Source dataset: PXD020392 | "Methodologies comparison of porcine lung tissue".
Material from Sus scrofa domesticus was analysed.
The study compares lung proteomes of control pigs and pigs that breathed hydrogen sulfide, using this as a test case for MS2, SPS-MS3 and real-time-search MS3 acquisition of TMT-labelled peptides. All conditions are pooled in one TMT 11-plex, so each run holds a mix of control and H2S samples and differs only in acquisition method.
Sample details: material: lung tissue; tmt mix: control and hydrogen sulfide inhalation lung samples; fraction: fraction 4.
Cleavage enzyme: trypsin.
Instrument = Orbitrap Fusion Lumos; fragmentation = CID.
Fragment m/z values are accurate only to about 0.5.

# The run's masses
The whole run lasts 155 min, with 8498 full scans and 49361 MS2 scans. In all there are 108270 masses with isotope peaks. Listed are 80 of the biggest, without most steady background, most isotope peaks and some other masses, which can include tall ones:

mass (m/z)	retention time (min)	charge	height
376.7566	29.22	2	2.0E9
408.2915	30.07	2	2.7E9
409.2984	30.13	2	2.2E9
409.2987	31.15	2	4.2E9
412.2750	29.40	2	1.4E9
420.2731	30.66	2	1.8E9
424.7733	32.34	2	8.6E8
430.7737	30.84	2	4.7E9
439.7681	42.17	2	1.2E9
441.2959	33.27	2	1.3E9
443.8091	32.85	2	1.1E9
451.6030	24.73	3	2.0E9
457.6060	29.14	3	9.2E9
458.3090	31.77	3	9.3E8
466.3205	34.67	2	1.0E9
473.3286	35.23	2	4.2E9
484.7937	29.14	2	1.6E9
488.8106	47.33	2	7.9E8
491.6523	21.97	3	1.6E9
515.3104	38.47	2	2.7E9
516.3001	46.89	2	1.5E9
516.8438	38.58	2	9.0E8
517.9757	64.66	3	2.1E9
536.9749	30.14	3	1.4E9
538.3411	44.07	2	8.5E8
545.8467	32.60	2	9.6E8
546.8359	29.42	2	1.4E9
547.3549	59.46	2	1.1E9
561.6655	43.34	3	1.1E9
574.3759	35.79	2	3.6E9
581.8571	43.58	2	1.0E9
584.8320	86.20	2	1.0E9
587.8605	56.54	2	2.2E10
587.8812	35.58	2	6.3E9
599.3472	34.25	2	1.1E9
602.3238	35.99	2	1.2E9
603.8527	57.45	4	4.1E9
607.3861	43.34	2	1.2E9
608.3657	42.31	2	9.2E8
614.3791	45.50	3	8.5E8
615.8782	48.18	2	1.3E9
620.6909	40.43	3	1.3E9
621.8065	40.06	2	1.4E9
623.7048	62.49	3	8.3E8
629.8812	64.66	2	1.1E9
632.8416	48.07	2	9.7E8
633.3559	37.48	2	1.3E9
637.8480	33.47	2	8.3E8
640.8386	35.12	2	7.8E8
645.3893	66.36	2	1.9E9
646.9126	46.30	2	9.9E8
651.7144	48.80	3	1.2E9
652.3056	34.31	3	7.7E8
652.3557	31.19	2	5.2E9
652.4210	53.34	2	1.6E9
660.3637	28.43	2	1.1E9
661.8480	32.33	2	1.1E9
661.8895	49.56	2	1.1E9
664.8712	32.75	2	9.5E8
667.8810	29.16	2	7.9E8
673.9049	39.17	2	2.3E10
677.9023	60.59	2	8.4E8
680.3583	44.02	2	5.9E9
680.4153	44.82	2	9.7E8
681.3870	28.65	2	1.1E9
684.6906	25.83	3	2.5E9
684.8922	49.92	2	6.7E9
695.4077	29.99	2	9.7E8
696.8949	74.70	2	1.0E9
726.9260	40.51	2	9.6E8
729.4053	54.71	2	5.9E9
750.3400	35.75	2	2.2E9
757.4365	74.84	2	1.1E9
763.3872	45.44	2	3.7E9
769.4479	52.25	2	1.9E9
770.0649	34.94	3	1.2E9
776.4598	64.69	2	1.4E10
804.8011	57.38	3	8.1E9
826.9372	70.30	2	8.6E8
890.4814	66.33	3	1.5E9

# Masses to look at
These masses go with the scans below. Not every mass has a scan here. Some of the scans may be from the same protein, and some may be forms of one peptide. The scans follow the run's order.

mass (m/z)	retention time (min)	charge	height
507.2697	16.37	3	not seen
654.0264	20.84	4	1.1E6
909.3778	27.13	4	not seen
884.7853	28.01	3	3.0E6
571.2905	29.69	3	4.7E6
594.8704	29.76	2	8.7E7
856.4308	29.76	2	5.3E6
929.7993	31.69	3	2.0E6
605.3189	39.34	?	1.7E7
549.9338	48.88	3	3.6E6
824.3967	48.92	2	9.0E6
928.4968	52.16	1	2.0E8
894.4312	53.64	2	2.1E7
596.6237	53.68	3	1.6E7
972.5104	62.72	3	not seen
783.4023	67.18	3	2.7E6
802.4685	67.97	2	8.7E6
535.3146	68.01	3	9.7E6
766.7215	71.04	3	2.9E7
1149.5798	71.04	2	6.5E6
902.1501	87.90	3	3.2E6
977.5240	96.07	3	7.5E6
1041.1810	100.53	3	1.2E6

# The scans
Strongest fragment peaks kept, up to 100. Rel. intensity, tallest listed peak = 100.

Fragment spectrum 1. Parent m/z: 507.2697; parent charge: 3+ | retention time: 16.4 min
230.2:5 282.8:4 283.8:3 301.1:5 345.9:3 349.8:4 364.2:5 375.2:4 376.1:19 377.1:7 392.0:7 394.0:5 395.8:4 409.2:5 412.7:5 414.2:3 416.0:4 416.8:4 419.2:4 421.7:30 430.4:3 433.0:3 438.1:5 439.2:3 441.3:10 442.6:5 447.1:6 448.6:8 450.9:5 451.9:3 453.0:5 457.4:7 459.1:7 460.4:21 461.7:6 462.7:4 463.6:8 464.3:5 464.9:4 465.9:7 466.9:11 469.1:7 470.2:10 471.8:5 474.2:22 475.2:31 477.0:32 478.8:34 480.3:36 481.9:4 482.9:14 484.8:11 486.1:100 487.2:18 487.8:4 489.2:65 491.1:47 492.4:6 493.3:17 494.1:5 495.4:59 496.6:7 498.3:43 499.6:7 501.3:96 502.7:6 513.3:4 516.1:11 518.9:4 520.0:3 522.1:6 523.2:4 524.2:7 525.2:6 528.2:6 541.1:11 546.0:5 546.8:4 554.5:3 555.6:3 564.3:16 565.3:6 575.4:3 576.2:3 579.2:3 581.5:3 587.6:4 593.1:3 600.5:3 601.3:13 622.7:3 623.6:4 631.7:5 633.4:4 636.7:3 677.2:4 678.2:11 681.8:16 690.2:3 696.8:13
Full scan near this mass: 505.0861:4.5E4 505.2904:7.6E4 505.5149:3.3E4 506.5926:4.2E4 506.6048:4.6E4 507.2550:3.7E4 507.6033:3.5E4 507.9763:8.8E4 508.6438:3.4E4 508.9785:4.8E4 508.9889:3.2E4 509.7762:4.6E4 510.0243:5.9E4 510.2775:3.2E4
Suggested sequence: (+229.16)-VHM(+15.99)NDNSTK(+229.16) - 90%
Fragment matches: 376.1 [y1]; 377.1 [y1 iso1]; 421.7 [b5²⁺]; 477.0 [y2]; 478.8 [b6²⁺]; 501.3 [parent-H2O³⁺]; 564.3 [y3]; 565.3 [y3 iso1]; 678.2 [y4]

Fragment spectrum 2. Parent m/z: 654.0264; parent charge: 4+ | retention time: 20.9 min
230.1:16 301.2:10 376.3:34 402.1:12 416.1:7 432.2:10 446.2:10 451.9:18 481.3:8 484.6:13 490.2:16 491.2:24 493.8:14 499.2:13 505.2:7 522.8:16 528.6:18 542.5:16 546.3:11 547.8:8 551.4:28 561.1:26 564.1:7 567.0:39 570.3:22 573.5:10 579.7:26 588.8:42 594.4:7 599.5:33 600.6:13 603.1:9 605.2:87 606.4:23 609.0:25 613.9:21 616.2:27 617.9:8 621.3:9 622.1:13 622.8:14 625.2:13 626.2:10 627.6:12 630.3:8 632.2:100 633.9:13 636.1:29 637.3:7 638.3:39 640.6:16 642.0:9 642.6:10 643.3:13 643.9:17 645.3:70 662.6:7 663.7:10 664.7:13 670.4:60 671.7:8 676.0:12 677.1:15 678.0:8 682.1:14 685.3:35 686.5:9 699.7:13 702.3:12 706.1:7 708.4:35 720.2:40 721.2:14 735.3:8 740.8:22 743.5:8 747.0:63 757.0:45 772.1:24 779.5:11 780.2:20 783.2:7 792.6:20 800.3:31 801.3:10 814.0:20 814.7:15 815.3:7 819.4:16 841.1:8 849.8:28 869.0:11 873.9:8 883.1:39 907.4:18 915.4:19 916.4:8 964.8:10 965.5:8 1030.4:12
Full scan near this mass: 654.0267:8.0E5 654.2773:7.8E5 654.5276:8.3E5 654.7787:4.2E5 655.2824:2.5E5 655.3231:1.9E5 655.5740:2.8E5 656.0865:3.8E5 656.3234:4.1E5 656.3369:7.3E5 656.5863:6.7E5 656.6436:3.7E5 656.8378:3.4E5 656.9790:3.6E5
Suggested sequence: (+229.16)-APTADDDDDDHDDHEDNDK(+229.16) - 99%
Fragment matches: 301.2 [b1]; 376.3 [y1]; 491.2 [y2]; 499.2 [b3]; 564.1 [b9-H2O²⁺]; 567.0 [y12³⁺]; 570.3 [b4]; 588.8 [b14³⁺]; 605.2 [y3]; 606.4 [y3 iso1]; 632.2 [b15³⁺]; 670.4 [b16³⁺]; 685.3 [b5]; 686.5 [b5 iso1]; 708.4 [b17³⁺]; 720.2 [y4]; 721.2 [y4 iso1]; 757.0 [b12²⁺]; 800.3 [b6]; 801.3 [b6 iso1]; 849.8 [y12²⁺]; 883.1 [b14²⁺]; 907.4 [y13²⁺]; 915.4 [b7]; 916.4 [b7 iso1]; 964.8 [y14²⁺]; 1030.4 [b8]

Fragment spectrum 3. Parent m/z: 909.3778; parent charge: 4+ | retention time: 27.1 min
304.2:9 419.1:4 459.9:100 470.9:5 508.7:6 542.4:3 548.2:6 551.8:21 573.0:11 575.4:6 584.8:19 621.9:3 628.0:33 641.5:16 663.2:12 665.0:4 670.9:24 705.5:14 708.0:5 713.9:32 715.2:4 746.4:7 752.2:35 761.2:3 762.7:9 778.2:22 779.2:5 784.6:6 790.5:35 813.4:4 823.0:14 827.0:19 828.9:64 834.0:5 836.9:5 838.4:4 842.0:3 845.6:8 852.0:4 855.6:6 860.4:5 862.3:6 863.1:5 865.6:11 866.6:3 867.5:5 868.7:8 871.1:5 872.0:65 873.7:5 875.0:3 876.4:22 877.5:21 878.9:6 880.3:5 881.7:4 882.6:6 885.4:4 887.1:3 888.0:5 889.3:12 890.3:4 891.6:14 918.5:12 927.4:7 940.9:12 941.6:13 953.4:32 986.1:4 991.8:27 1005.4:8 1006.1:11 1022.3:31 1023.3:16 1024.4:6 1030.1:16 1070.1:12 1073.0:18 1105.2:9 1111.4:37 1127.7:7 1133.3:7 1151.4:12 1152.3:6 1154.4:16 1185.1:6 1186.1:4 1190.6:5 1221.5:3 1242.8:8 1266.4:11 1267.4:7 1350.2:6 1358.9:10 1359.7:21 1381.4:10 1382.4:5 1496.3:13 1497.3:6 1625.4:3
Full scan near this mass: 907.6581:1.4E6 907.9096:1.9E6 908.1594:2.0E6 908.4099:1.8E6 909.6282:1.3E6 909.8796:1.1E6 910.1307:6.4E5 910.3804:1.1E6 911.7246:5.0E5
Suggested sequence: (+229.16)-EK(+229.16)SDPEHQNEVEEEDDDEDEDDEDER - 99%
Fragment matches: 304.2 [y2]; 419.1 [y3]; 459.9 [b4²⁺]; 548.2 [y4]; 573.0 [b6²⁺]; 641.5 [b7²⁺]; 663.2 [y5]; 670.9 [b13³⁺]; 705.5 [b8²⁺]; 713.9 [b14³⁺]; 752.2 [b15³⁺]; 761.2 [y6-NH3]; 762.7 [b9²⁺]; 778.2 [y6]; 779.2 [y6 iso1]; 790.5 [b16³⁺]; 813.4 [y13²⁺]; 827.0 [b10²⁺]; 828.9 [b17³⁺]; 872.0 [b18³⁺]; 876.4 [b11²⁺]; 889.3 [y7-H2O]; 918.5 [b4]; 940.9 [b12²⁺]; 953.4 [b20³⁺]; 991.8 [y16²⁺ or b21³⁺]; 1005.4 [y8-NH3 or b13²⁺]; 1022.3 [y8]; 1023.3 [y8 iso1]; 1030.1 [b22³⁺]; 1070.1 [b14²⁺]; 1073.0 [b23³⁺]; 1111.4 [b24³⁺]; 1133.3 [y9-H2O]; 1151.4 [y9]; 1152.3 [y9 iso1]; 1154.4 [b25³⁺]; 1185.1 [b16²⁺]; 1242.8 [b17²⁺]; 1266.4 [y10]; 1267.4 [y10 iso1]; 1358.9 [y22²⁺]; 1381.4 [y11]; 1382.4 [y11 iso1]; 1496.3 [y12]; 1497.3 [y12 iso1]

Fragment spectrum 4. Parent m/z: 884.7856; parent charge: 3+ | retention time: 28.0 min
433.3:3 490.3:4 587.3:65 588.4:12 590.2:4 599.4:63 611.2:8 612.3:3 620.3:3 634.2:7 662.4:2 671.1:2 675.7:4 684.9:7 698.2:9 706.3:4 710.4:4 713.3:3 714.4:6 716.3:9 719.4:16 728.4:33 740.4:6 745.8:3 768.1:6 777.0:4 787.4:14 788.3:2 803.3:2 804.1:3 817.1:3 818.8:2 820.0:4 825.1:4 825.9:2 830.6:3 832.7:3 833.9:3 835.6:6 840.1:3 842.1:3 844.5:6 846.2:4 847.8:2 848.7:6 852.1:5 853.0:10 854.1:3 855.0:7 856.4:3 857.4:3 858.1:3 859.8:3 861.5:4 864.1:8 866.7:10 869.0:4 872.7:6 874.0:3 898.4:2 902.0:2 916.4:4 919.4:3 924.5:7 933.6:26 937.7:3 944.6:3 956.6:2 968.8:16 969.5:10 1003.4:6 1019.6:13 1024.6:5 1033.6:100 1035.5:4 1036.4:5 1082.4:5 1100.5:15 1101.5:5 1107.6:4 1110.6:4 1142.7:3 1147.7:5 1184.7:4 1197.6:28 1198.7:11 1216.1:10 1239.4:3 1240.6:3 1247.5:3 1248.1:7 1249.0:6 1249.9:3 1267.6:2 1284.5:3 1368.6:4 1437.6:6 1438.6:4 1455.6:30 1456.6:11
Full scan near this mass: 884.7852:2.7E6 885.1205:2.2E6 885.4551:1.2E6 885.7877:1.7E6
Suggested sequence: (+229.16)-ERPQPAQAC(+57.02)TSPPSEAEPGGK(+229.16) - 99%
Fragment matches: 433.3 [y2]; 490.3 [y3]; 587.3 [y4]; 588.4 [y4 iso1]; 599.4 [y10²⁺]; 716.3 [y5]; 719.4 [b11-H2O²⁺]; 728.4 [b11²⁺]; 740.4 [b4]; 787.4 [y6]; 788.3 [y6 iso1]; 898.4 [y7-H2O]; 916.4 [y7]; 933.6 [b15²⁺]; 968.8 [b16²⁺]; 1003.4 [y8]; 1033.6 [b17²⁺]; 1036.4 [b7]; 1100.5 [y9]; 1101.5 [y9 iso1]; 1197.6 [y10]; 1198.7 [y10 iso1]; 1267.6 [b9]; 1284.5 [y11]; 1368.6 [b10]; 1455.6 [b11]; 1456.6 [b11 iso1]

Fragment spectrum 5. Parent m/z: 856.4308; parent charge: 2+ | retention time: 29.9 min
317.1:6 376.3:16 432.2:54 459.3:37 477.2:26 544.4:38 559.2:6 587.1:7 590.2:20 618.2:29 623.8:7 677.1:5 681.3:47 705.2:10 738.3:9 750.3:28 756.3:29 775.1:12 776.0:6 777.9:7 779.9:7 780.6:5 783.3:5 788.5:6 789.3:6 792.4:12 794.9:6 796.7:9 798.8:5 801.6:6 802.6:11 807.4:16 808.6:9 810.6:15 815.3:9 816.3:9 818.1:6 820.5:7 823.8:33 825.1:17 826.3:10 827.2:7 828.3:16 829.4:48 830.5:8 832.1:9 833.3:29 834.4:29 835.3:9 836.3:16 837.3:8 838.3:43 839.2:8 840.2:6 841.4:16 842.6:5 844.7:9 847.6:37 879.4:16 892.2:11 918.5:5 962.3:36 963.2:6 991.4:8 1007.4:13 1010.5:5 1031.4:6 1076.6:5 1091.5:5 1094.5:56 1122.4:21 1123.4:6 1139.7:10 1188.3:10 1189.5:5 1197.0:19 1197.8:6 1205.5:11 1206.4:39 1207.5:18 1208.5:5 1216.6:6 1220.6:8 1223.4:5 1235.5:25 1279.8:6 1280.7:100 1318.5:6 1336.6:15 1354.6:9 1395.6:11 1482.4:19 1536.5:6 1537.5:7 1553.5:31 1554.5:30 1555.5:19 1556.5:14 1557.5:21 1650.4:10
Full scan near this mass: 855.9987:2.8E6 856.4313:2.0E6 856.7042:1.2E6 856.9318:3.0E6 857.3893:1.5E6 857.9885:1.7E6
Suggested sequence: (+229.16)-SDGESQEC(+57.02)ITK(+229.16) - 99%
Fragment matches: 317.1 [b1]; 376.3 [y1]; 432.2 [b2]; 477.2 [y2]; 590.2 [y3 or a4]; 618.2 [b4]; 705.2 [b5]; 750.3 [y4]; 815.3 [b6-H2O]; 816.3 [b6-NH3]; 833.3 [b6]; 847.6 [parent-H2O²⁺]; 879.4 [y5]; 962.3 [b7]; 963.2 [b7 iso1]; 1007.4 [y6]; 1076.6 [y7-H2O]; 1094.5 [y7]; 1122.4 [b8]; 1123.4 [b8 iso1]; 1205.5 [y8-H2O]; 1223.4 [y8]; 1235.5 [b9]; 1280.7 [y9]; 1318.5 [b10-H2O]; 1336.6 [b10]; 1395.6 [y10]

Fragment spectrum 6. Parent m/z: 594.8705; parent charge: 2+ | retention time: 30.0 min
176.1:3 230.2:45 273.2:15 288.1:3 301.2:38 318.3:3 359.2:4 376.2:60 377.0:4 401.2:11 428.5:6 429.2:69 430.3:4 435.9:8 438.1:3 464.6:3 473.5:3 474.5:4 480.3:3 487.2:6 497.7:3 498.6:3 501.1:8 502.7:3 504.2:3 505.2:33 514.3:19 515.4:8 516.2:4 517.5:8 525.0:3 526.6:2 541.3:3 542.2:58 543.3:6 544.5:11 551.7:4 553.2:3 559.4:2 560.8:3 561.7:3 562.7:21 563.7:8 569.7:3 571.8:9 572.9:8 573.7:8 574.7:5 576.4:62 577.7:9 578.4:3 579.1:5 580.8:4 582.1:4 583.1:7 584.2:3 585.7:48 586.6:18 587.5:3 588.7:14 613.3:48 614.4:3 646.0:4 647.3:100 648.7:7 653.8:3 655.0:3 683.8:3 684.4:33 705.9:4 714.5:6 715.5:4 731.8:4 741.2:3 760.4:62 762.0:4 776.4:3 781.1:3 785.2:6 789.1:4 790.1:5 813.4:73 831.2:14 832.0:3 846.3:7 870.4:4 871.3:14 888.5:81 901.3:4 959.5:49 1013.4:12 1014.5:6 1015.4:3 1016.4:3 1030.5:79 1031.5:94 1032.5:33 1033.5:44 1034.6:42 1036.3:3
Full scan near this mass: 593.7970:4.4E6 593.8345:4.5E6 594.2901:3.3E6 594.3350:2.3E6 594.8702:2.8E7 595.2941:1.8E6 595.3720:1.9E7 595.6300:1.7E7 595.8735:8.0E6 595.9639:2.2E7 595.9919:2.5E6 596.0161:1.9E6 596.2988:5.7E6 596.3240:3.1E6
Suggested sequence: (+229.16)-AQIAAEK(+229.16) - 99%
Fragment matches: 273.2 [a1]; 301.2 [b1]; 359.2 [y1-NH3]; 376.2 [y1]; 377.0 [y1 iso1]; 401.2 [a2]; 429.2 [b2]; 430.3 [b2 iso1]; 505.2 [y2]; 514.3 [a3]; 542.2 [b3]; 543.3 [b3 iso1]; 576.4 [y3]; 585.7 [parent-H2O²⁺]; 613.3 [b4]; 614.4 [b4 iso1]; 647.3 [y4]; 684.4 [b5]; 760.4 [y5]; 813.4 [b6]; 870.4 [y6-H2O]; 888.5 [y6]

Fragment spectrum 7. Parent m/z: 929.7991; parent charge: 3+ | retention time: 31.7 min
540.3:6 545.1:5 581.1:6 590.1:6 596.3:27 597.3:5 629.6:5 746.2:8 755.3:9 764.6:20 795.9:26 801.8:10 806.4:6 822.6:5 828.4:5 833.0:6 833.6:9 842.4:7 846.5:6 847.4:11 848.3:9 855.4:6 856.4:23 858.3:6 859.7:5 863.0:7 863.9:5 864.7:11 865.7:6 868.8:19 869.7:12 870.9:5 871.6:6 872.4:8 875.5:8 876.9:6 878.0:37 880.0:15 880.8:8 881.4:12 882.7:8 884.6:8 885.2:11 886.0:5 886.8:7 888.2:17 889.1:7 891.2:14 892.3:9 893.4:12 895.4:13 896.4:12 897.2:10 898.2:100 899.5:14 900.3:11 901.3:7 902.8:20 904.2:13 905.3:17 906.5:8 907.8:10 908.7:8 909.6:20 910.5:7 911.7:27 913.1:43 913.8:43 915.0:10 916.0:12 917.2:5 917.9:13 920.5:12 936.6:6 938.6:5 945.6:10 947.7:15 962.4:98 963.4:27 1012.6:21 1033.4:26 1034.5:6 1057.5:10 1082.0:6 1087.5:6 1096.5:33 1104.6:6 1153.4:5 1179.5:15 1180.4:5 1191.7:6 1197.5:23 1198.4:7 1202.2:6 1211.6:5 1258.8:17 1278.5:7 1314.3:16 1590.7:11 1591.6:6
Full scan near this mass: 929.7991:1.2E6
Suggested sequence: (+229.16)-NHDSSQPTTPSQSSAAPTPAPNLPR - 99%
Fragment matches: 596.3 [y5 or b3]; 746.2 [b12-H2O²⁺ or y7-H2O]; 755.3 [b12²⁺]; 764.6 [y7]; 795.9 [y16²⁺]; 842.4 [b14²⁺]; 846.5 [y17²⁺]; 847.4 [y8-H2O]; 868.8 [b15-H2O²⁺]; 878.0 [b15²⁺]; 898.2 [b6]; 913.1 [b16²⁺]; 945.6 [y19²⁺]; 962.4 [y9]; 963.4 [y9 iso1]; 1012.6 [b18²⁺]; 1033.4 [y10]; 1034.5 [y10 iso1]; 1104.6 [y11]; 1179.5 [b9-H2O]; 1191.7 [y12]; 1197.5 [b9]; 1198.4 [b9 iso1]; 1202.2 [b22²⁺]; 1258.8 [b23²⁺]; 1278.5 [y13]; 1590.7 [y16]; 1591.6 [y16 iso1]

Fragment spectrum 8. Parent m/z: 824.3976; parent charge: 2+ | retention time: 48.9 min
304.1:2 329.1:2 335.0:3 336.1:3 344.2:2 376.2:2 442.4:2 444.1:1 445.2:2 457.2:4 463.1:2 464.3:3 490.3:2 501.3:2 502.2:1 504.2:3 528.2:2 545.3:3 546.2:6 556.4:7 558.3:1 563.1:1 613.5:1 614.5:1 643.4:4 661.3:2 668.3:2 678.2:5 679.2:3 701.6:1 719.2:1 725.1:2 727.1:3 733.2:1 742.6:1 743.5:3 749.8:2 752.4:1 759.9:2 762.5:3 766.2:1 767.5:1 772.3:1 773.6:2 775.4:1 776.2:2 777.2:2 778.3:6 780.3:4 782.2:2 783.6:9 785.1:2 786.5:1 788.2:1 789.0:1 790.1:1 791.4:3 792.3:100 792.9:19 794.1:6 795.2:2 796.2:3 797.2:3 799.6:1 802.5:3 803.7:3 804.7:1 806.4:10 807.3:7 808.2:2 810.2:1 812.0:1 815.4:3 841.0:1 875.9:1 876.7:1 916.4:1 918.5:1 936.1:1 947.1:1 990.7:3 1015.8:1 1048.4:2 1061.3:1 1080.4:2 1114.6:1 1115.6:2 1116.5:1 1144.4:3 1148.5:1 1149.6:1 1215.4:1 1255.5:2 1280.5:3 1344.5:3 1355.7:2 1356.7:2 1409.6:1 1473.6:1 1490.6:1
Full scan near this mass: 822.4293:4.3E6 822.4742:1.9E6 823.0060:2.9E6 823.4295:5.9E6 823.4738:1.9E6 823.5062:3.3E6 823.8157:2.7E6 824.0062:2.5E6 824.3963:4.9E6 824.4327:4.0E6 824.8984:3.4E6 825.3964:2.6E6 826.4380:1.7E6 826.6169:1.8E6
Suggested sequence: (+229.16)-YFQM(+15.99)SLEAEER - 90%
Fragment matches: 504.2 [y4]; 668.3 [b3]; 797.2 [b4-H2O]; 1144.4 [b7]; 1344.5 [b9]

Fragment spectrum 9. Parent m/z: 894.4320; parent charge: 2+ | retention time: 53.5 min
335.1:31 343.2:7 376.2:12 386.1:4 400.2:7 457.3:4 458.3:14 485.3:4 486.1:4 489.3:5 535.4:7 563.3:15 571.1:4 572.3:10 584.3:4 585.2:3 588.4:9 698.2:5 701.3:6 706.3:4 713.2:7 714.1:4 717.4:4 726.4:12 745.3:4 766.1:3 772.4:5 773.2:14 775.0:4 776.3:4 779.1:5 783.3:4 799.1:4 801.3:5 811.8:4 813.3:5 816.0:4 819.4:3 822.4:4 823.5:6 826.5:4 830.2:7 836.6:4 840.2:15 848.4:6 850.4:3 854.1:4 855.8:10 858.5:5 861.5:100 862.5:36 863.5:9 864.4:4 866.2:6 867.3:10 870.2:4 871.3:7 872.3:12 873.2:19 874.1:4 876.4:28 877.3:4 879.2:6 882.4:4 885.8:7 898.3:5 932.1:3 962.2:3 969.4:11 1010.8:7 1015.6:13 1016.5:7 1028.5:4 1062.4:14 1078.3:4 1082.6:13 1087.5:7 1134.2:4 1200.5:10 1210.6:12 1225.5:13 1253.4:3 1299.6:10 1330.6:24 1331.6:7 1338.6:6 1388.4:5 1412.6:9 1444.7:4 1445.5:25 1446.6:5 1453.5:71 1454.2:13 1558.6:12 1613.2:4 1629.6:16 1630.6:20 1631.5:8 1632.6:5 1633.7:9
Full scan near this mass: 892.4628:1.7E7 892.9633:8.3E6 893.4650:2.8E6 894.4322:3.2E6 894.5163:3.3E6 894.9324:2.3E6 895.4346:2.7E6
Suggested sequence: (+229.16)-LGYYGDALQQDC(+57.02)R - 99%
Fragment matches: 335.1 [y2]; 343.2 [b1]; 400.2 [b2]; 535.4 [a3]; 563.3 [b3]; 706.3 [y5]; 726.4 [b4]; 783.3 [b5]; 801.3 [y6-H2O]; 819.4 [y6]; 872.3 [y7-H2O]; 898.3 [b6]; 969.4 [b7]; 1062.4 [y9]; 1082.6 [b8]; 1210.6 [b9]; 1225.5 [y10]; 1338.6 [b10]; 1445.5 [y12]; 1446.6 [y12 iso1]; 1453.5 [b11]

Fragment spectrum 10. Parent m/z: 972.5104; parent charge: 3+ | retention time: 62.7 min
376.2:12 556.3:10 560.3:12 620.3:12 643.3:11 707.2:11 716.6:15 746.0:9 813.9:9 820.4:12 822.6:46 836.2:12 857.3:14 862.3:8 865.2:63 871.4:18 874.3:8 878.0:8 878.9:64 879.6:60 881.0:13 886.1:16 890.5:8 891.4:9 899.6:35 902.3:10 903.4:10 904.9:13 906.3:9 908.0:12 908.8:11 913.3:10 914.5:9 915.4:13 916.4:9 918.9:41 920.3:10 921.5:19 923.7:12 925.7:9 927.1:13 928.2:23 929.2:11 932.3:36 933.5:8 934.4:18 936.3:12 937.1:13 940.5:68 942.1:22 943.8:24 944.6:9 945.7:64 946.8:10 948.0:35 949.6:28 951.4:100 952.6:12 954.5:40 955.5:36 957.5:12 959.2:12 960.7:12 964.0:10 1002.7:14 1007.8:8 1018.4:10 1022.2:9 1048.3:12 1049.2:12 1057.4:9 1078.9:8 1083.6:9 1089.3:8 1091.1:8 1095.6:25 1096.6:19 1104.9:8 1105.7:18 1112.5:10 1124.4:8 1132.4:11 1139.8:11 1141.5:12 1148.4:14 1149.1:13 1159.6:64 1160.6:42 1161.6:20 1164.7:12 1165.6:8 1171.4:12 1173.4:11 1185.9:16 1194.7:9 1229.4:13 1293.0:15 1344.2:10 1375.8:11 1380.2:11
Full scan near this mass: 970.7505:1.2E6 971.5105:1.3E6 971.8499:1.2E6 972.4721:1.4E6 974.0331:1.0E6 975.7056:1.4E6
Suggested sequence: (+229.16)-EREEEAPAYQGPGIPELLSPM(+15.99)K(+229.16) - 99%
Fragment matches: 376.2 [y1]; 620.3 [y3]; 707.2 [y4]; 820.4 [y5]; 822.6 [b13²⁺]; 874.3 [a5]; 878.9 [b14²⁺]; 902.3 [b5]; 923.7 [y15²⁺]; 1007.8 [y17²⁺]; 1141.5 [b8]; 1159.6 [y8]; 1160.6 [y8 iso1]

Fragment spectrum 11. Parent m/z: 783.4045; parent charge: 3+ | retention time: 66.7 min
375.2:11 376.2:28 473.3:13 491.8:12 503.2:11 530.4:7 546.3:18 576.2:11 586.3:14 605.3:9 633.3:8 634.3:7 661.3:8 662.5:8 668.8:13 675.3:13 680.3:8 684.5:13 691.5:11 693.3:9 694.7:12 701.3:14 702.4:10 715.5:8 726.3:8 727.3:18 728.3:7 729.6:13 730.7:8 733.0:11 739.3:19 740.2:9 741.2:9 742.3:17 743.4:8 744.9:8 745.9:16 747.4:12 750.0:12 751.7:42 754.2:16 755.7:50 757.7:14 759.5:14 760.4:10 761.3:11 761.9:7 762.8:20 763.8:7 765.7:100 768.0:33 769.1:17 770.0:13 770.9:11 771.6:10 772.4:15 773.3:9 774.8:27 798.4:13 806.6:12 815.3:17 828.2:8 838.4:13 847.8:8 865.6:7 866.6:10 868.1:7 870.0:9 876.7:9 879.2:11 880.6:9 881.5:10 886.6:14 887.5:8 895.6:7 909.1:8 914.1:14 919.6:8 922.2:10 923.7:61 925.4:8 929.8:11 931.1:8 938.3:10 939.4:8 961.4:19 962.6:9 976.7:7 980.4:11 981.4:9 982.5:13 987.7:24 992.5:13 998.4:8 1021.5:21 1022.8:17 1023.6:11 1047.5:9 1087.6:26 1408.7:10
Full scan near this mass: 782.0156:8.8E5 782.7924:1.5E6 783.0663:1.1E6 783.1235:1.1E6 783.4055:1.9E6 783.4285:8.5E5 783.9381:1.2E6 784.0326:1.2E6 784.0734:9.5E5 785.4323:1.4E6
Suggested sequence: (+229.16)-LQAANAALGDFSSEQLQAER - 90%
Fragment matches: 375.2 [y3]; 503.2 [y4]; 798.4 [b6]; 923.7 [b16²⁺]; 982.5 [b8]; 987.7 [b17²⁺]; 1047.5 [y9]; 1087.6 [b19²⁺]

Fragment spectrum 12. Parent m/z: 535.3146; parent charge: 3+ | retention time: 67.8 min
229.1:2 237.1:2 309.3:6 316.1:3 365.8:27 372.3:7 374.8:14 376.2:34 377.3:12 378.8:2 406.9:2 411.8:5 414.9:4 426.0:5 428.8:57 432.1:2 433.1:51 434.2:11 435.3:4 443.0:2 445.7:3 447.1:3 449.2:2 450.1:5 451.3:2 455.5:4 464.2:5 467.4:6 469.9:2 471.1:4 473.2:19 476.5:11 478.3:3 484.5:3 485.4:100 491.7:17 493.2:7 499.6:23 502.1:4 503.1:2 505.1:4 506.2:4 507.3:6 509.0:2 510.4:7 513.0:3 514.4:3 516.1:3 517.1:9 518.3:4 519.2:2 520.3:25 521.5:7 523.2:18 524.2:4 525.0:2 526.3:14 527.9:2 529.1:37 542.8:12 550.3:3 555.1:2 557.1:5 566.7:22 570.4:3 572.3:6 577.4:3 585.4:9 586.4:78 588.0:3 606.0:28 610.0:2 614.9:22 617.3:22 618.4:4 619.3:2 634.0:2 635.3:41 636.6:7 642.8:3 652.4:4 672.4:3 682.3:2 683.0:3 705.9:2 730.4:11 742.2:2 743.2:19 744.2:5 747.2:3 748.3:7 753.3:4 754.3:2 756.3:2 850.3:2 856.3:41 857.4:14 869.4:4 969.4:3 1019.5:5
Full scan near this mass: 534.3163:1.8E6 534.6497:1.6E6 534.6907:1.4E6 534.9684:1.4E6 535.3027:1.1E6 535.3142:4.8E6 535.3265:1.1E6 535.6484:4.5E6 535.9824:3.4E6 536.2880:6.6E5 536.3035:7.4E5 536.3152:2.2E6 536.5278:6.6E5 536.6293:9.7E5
Suggested sequence: (+229.16)-EVVDAIIDSGK(+229.16) - 99%
Fragment matches: 365.8 [y5-H2O²⁺]; 374.8 [y5²⁺]; 376.2 [y1]; 377.3 [y1 iso1]; 428.8 [b6²⁺]; 433.1 [y2]; 434.2 [y2 iso1]; 485.4 [b7²⁺]; 520.3 [y3]; 542.8 [b8²⁺]; 586.4 [b9²⁺]; 606.0 [b10-H2O²⁺]; 617.3 [y4-H2O]; 618.4 [y4-H2O iso1]; 635.3 [y4]; 672.4 [b4]; 743.2 [b5]; 744.2 [b5 iso1]; 748.3 [y5]; 856.3 [b6]; 857.4 [b6 iso1]; 969.4 [b7]

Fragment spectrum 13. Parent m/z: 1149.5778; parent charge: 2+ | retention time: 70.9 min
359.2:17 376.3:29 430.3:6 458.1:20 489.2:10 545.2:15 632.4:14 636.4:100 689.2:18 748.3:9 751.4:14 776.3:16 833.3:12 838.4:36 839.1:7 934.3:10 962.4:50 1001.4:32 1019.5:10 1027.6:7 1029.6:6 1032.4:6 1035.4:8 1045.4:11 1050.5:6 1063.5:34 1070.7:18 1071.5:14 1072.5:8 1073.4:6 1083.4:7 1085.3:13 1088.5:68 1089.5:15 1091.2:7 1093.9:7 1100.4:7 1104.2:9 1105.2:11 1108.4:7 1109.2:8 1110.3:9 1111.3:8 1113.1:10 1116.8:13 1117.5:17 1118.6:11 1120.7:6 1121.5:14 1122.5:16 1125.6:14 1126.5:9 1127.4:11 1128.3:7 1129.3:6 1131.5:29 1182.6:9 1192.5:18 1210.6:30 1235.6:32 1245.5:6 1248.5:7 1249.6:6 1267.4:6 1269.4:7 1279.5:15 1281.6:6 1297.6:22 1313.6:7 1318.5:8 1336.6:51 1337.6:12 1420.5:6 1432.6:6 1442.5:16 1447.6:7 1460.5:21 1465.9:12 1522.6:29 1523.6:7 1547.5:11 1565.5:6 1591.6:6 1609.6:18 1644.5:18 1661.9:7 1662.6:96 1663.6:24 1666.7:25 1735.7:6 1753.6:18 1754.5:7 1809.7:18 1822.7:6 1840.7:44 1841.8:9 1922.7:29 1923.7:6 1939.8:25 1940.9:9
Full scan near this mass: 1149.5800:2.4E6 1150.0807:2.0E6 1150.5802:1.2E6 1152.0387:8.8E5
Suggested sequence: (+229.16)-EVSSGSGETFSYSDFLK(+229.16) - 99%
Fragment matches: 359.2 [b1]; 376.3 [y1]; 430.3 [a2]; 458.1 [b2]; 489.2 [y2]; 545.2 [b3]; 632.4 [b4]; 636.4 [y3]; 689.2 [b5]; 748.3 [a6]; 751.4 [y4]; 776.3 [b6]; 833.3 [b7]; 838.4 [y5]; 934.3 [a8]; 962.4 [b8]; 1001.4 [y6]; 1045.4 [b9-H2O]; 1063.5 [b9]; 1088.5 [y7]; 1089.5 [y7 iso1]; 1192.5 [b10-H2O]; 1210.6 [b10]; 1235.6 [y8]; 1269.4 [a11]; 1279.5 [b11-H2O]; 1297.6 [b11]; 1318.5 [y9-H2O]; 1336.6 [y9]; 1337.6 [y9 iso1]; 1432.6 [a12]; 1442.5 [b12-H2O]; 1447.6 [y10-H2O]; 1460.5 [b12]; 1522.6 [y11]; 1523.6 [y11 iso1]; 1547.5 [b13]; 1591.6 [y12-H2O]; 1609.6 [y12]; 1644.5 [b14-H2O]; 1662.6 [b14]; 1663.6 [b14 iso1]; 1666.7 [y13]; 1735.7 [y14-H2O]; 1753.6 [y14]; 1754.5 [y14 iso1]; 1809.7 [b15]; 1822.7 [y15-H2O]; 1840.7 [y15]; 1841.8 [y15 iso1]; 1922.7 [b16]; 1923.7 [b16 iso1]; 1939.8 [y16]; 1940.9 [y16 iso1]

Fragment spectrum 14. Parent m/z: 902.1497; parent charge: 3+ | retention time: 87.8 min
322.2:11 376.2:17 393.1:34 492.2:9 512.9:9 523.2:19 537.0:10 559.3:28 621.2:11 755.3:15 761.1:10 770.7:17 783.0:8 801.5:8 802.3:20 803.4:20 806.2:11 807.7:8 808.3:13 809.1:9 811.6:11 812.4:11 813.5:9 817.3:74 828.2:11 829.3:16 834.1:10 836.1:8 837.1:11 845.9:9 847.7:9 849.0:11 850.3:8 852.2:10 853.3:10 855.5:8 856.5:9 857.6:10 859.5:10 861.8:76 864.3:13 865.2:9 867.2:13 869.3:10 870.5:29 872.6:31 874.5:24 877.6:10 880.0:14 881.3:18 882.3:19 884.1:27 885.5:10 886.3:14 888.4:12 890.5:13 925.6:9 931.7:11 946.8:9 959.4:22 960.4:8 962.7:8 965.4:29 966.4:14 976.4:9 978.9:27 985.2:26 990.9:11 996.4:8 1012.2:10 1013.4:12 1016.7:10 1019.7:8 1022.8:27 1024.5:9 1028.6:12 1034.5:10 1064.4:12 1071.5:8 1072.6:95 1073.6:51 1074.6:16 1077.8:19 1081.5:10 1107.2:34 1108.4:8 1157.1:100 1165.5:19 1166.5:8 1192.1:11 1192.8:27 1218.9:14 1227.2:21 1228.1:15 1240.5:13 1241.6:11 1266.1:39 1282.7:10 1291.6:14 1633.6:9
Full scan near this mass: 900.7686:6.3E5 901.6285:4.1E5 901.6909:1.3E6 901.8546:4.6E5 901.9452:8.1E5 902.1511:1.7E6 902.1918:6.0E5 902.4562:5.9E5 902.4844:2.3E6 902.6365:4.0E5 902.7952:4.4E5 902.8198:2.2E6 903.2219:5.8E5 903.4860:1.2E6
Suggested sequence: (+229.16)-DTLPVGFIPIQETVDTQEVAFR - 99%
Fragment matches: 322.2 [y2]; 393.1 [y3]; 492.2 [y4]; 559.3 [b3]; 621.2 [y5]; 770.7 [b12²⁺]; 812.4 [b6]; 817.3 [y14²⁺]; 870.5 [b14²⁺]; 965.4 [y8]; 966.4 [y8 iso1]; 1064.4 [y9]; 1072.6 [b8]; 1107.2 [b18²⁺]; 1157.1 [b19²⁺]; 1165.5 [y10]; 1166.5 [y10 iso1]; 1192.1 [b20²⁺]; 1266.1 [b21²⁺]; 1282.7 [b10]

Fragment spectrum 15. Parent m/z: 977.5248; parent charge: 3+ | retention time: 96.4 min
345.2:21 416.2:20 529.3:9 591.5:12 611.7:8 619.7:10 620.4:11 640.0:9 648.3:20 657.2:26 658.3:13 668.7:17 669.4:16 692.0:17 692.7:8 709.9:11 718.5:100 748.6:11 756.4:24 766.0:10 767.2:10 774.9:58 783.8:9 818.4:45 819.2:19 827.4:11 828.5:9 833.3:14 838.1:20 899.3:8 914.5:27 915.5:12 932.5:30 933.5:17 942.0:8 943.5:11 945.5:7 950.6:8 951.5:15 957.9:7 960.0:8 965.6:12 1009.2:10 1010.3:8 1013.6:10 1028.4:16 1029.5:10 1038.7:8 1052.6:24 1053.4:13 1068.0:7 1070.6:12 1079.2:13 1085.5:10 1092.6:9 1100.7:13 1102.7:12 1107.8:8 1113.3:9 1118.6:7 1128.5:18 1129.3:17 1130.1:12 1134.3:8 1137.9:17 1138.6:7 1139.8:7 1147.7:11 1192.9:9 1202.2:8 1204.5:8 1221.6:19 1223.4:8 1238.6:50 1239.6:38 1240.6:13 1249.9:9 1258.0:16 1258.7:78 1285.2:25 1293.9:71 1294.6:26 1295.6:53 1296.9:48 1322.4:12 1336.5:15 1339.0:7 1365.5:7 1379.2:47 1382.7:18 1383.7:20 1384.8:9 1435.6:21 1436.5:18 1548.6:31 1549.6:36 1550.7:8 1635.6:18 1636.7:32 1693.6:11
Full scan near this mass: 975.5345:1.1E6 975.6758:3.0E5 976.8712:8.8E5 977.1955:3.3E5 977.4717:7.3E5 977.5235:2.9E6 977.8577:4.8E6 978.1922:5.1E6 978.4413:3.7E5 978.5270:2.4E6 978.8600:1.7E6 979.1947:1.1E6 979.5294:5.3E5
Suggested sequence: (+229.16)-VYVNQVC(+57.02)EDVLSGPLNSAVQLAGLR - 99%
Fragment matches: 345.2 [y3]; 416.2 [y4]; 529.3 [y5]; 619.7 [y12²⁺]; 648.3 [y13²⁺]; 657.2 [y6]; 658.3 [y6 iso1]; 692.0 [y14²⁺]; 718.5 [b10²⁺]; 748.6 [y15²⁺]; 756.4 [y7]; 774.9 [b11²⁺]; 818.4 [b12²⁺]; 827.4 [y8]; 833.3 [b5]; 914.5 [y9]; 915.5 [y9 iso1]; 932.5 [b6]; 933.5 [b6 iso1]; 1009.2 [b16²⁺]; 1028.4 [y10]; 1029.5 [y10 iso1]; 1052.6 [b17²⁺]; 1092.6 [b7]; 1128.5 [b19-H2O²⁺]; 1204.5 [b8-NH3]; 1221.6 [b8 or y12-NH3]; 1238.6 [y12]; 1239.6 [y12 iso1]; 1258.0 [b21²⁺]; 1293.9 [b22²⁺]; 1295.6 [y13]; 1322.4 [b23²⁺]; 1336.5 [b9]; 1379.2 [b24²⁺]; 1382.7 [y14]; 1435.6 [b10]; 1436.5 [b10 iso1]; 1548.6 [b11]; 1549.6 [b11 iso1]

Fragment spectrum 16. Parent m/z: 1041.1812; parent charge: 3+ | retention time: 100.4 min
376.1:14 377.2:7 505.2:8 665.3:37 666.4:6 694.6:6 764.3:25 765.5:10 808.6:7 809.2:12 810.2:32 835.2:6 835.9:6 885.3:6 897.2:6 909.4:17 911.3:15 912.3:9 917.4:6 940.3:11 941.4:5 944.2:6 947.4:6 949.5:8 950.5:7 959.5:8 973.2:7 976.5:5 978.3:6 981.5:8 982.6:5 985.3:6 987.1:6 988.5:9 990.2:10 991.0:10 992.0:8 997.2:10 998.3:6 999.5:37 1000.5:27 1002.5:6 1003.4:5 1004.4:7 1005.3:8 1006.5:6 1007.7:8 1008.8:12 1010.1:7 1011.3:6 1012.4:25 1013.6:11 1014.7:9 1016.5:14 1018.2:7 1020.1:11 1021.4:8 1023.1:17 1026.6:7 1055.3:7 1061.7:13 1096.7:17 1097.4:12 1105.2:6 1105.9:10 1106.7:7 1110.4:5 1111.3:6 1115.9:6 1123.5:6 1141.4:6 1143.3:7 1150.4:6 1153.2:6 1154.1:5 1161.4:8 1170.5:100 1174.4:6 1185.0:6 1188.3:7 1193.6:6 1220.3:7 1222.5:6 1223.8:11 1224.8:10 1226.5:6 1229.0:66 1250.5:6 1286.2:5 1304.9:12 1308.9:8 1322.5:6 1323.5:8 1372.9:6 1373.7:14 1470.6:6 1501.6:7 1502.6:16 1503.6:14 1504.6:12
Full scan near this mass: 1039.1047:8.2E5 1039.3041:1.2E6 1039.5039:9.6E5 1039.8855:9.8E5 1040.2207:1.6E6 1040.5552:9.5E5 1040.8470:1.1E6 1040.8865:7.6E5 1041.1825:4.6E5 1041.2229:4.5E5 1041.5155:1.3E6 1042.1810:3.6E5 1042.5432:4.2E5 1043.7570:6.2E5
Suggested sequence: (+229.16)-VLDVNDNPPEFAEFYETFVC(+57.02)EK(+229.16) at M+1 - 80%; (+229.16)-VLDVNDN(+0.98)PPEFAEFYETFVC(+57.02)EK(+229.16) - 10%
Fragment matches (best match): 376.1 [y1]; 505.2 [y2]; 665.3 [y3]; 666.4 [y3 iso1]; 764.3 [y4]; 765.5 [y4 iso1]; 909.4 [b14²⁺]; 911.3 [y5]; 912.3 [y5 iso1]; 981.5 [b7-H2O or b15-H2O²⁺]; 990.2 [b15²⁺]; 999.5 [b7]; 1000.5 [b7 iso1]; 1012.4 [y6]; 1061.7 [y15²⁺]; 1096.7 [b8 or b17-H2O²⁺]; 1105.9 [b17²⁺]; 1123.5 [y7-H2O]; 1141.4 [y7]; 1170.5 [b18-H2O²⁺]; 1193.6 [b9]; 1229.0 [b19²⁺]; 1322.5 [b10]

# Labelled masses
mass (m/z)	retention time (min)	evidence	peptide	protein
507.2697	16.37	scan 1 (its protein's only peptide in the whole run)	(+229.16)-VHM(+15.99)NDNSTK(+229.16)	Amyloid beta A4 precursor protein-binding family B member 1-interacting protein (A0A8D0QBW1) (rests on one peptide)
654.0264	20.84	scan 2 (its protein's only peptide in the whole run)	(+229.16)-APTADDDDDDHDDHEDNDK(+229.16)	COMMD7 (rests on one peptide)
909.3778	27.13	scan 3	(+229.16)-EK(+229.16)SDPEHQNEVEEEDDDEDEDDEDER	Endoplasmic reticulum lectin (A0A480XYA7)
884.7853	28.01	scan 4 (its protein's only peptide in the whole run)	(+229.16)-ERPQPAQAC(+57.02)TSPPSEAEPGGK(+229.16)	DUF4706 domain-containing protein (A0A8D0MAH4) (rests on one peptide)
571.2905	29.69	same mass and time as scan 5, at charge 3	(+229.16)-SDGESQEC(+57.02)ITK(+229.16)	LANCL2
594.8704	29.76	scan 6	(+229.16)-AQIAAEK(+229.16)	Laminin subunit beta-1 (A0A8D1QYF3)
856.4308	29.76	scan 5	(+229.16)-SDGESQEC(+57.02)ITK(+229.16)	LANCL2
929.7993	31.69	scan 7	(+229.16)-NHDSSQPTTPSQSSAAPTPAPNLPR	MVB12B
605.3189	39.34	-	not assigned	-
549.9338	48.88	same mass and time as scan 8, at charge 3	(+229.16)-YFQM(+15.99)SLEAEER	Laminin subunit beta-1 (A0A8D1QYF3)
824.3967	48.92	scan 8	(+229.16)-YFQM(+15.99)SLEAEER	Laminin subunit beta-1 (A0A8D1QYF3)
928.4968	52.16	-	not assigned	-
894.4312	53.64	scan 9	(+229.16)-LGYYGDALQQDC(+57.02)R	Laminin subunit beta-1 (A0A8D1QYF3)
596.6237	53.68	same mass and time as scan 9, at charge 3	(+229.16)-LGYYGDALQQDC(+57.02)R	Laminin subunit beta-1 (A0A8D1QYF3)
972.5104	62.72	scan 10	(+229.16)-EREEEAPAYQGPGIPELLSPM(+15.99)K(+229.16)	Endoplasmic reticulum lectin (A0A480XYA7)
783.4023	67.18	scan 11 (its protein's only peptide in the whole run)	(+229.16)-LQAANAALGDFSSEQLQAER	DENND1A (rests on one peptide)
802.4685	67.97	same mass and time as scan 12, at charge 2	(+229.16)-EVVDAIIDSGK(+229.16)	LANCL2
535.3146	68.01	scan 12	(+229.16)-EVVDAIIDSGK(+229.16)	LANCL2
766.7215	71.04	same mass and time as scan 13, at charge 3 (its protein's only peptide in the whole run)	(+229.16)-EVSSGSGETFSYSDFLK(+229.16)	Allograft inflammatory factor 1 (Q9GK83) (rests on one peptide)
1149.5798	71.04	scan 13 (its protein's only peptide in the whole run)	(+229.16)-EVSSGSGETFSYSDFLK(+229.16)	Allograft inflammatory factor 1 (Q9GK83) (rests on one peptide)
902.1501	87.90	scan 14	(+229.16)-DTLPVGFIPIQETVDTQEVAFR	MVB12B
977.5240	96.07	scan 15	(+229.16)-VYVNQVC(+57.02)EDVLSGPLNSAVQLAGLR	ARMC10
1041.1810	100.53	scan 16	(+229.16)-VLDVNDNPPEFAEFYETFVC(+57.02)EK(+229.16) at M+1 (uncertain)	CDH6

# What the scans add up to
- Scans 3 and 10: 2 peptides of Endoplasmic reticulum lectin (A0A480XYA7). These scans cover residues 98-119 and 418-443 of its 680 residues.
- Scans 5 and 12: 2 peptides of LanC-like protein 2 (LANCL2, A0A4X1U886). These scans cover residues 162-172 and 221-231 of its 510 residues.
- Scans 6, 8 and 9: 3 peptides of Laminin subunit beta-1 (A0A8D1QYF3). These scans cover residues 1108-1120, 1418-1428 and 1699-1705 of its 1848 residues.
- Scans 7 and 14: 2 peptides of Multivesicular body subunit 12B (MVB12B, A0A8D1YC17). These scans cover residues 141-162 and 217-241 of its 339 residues.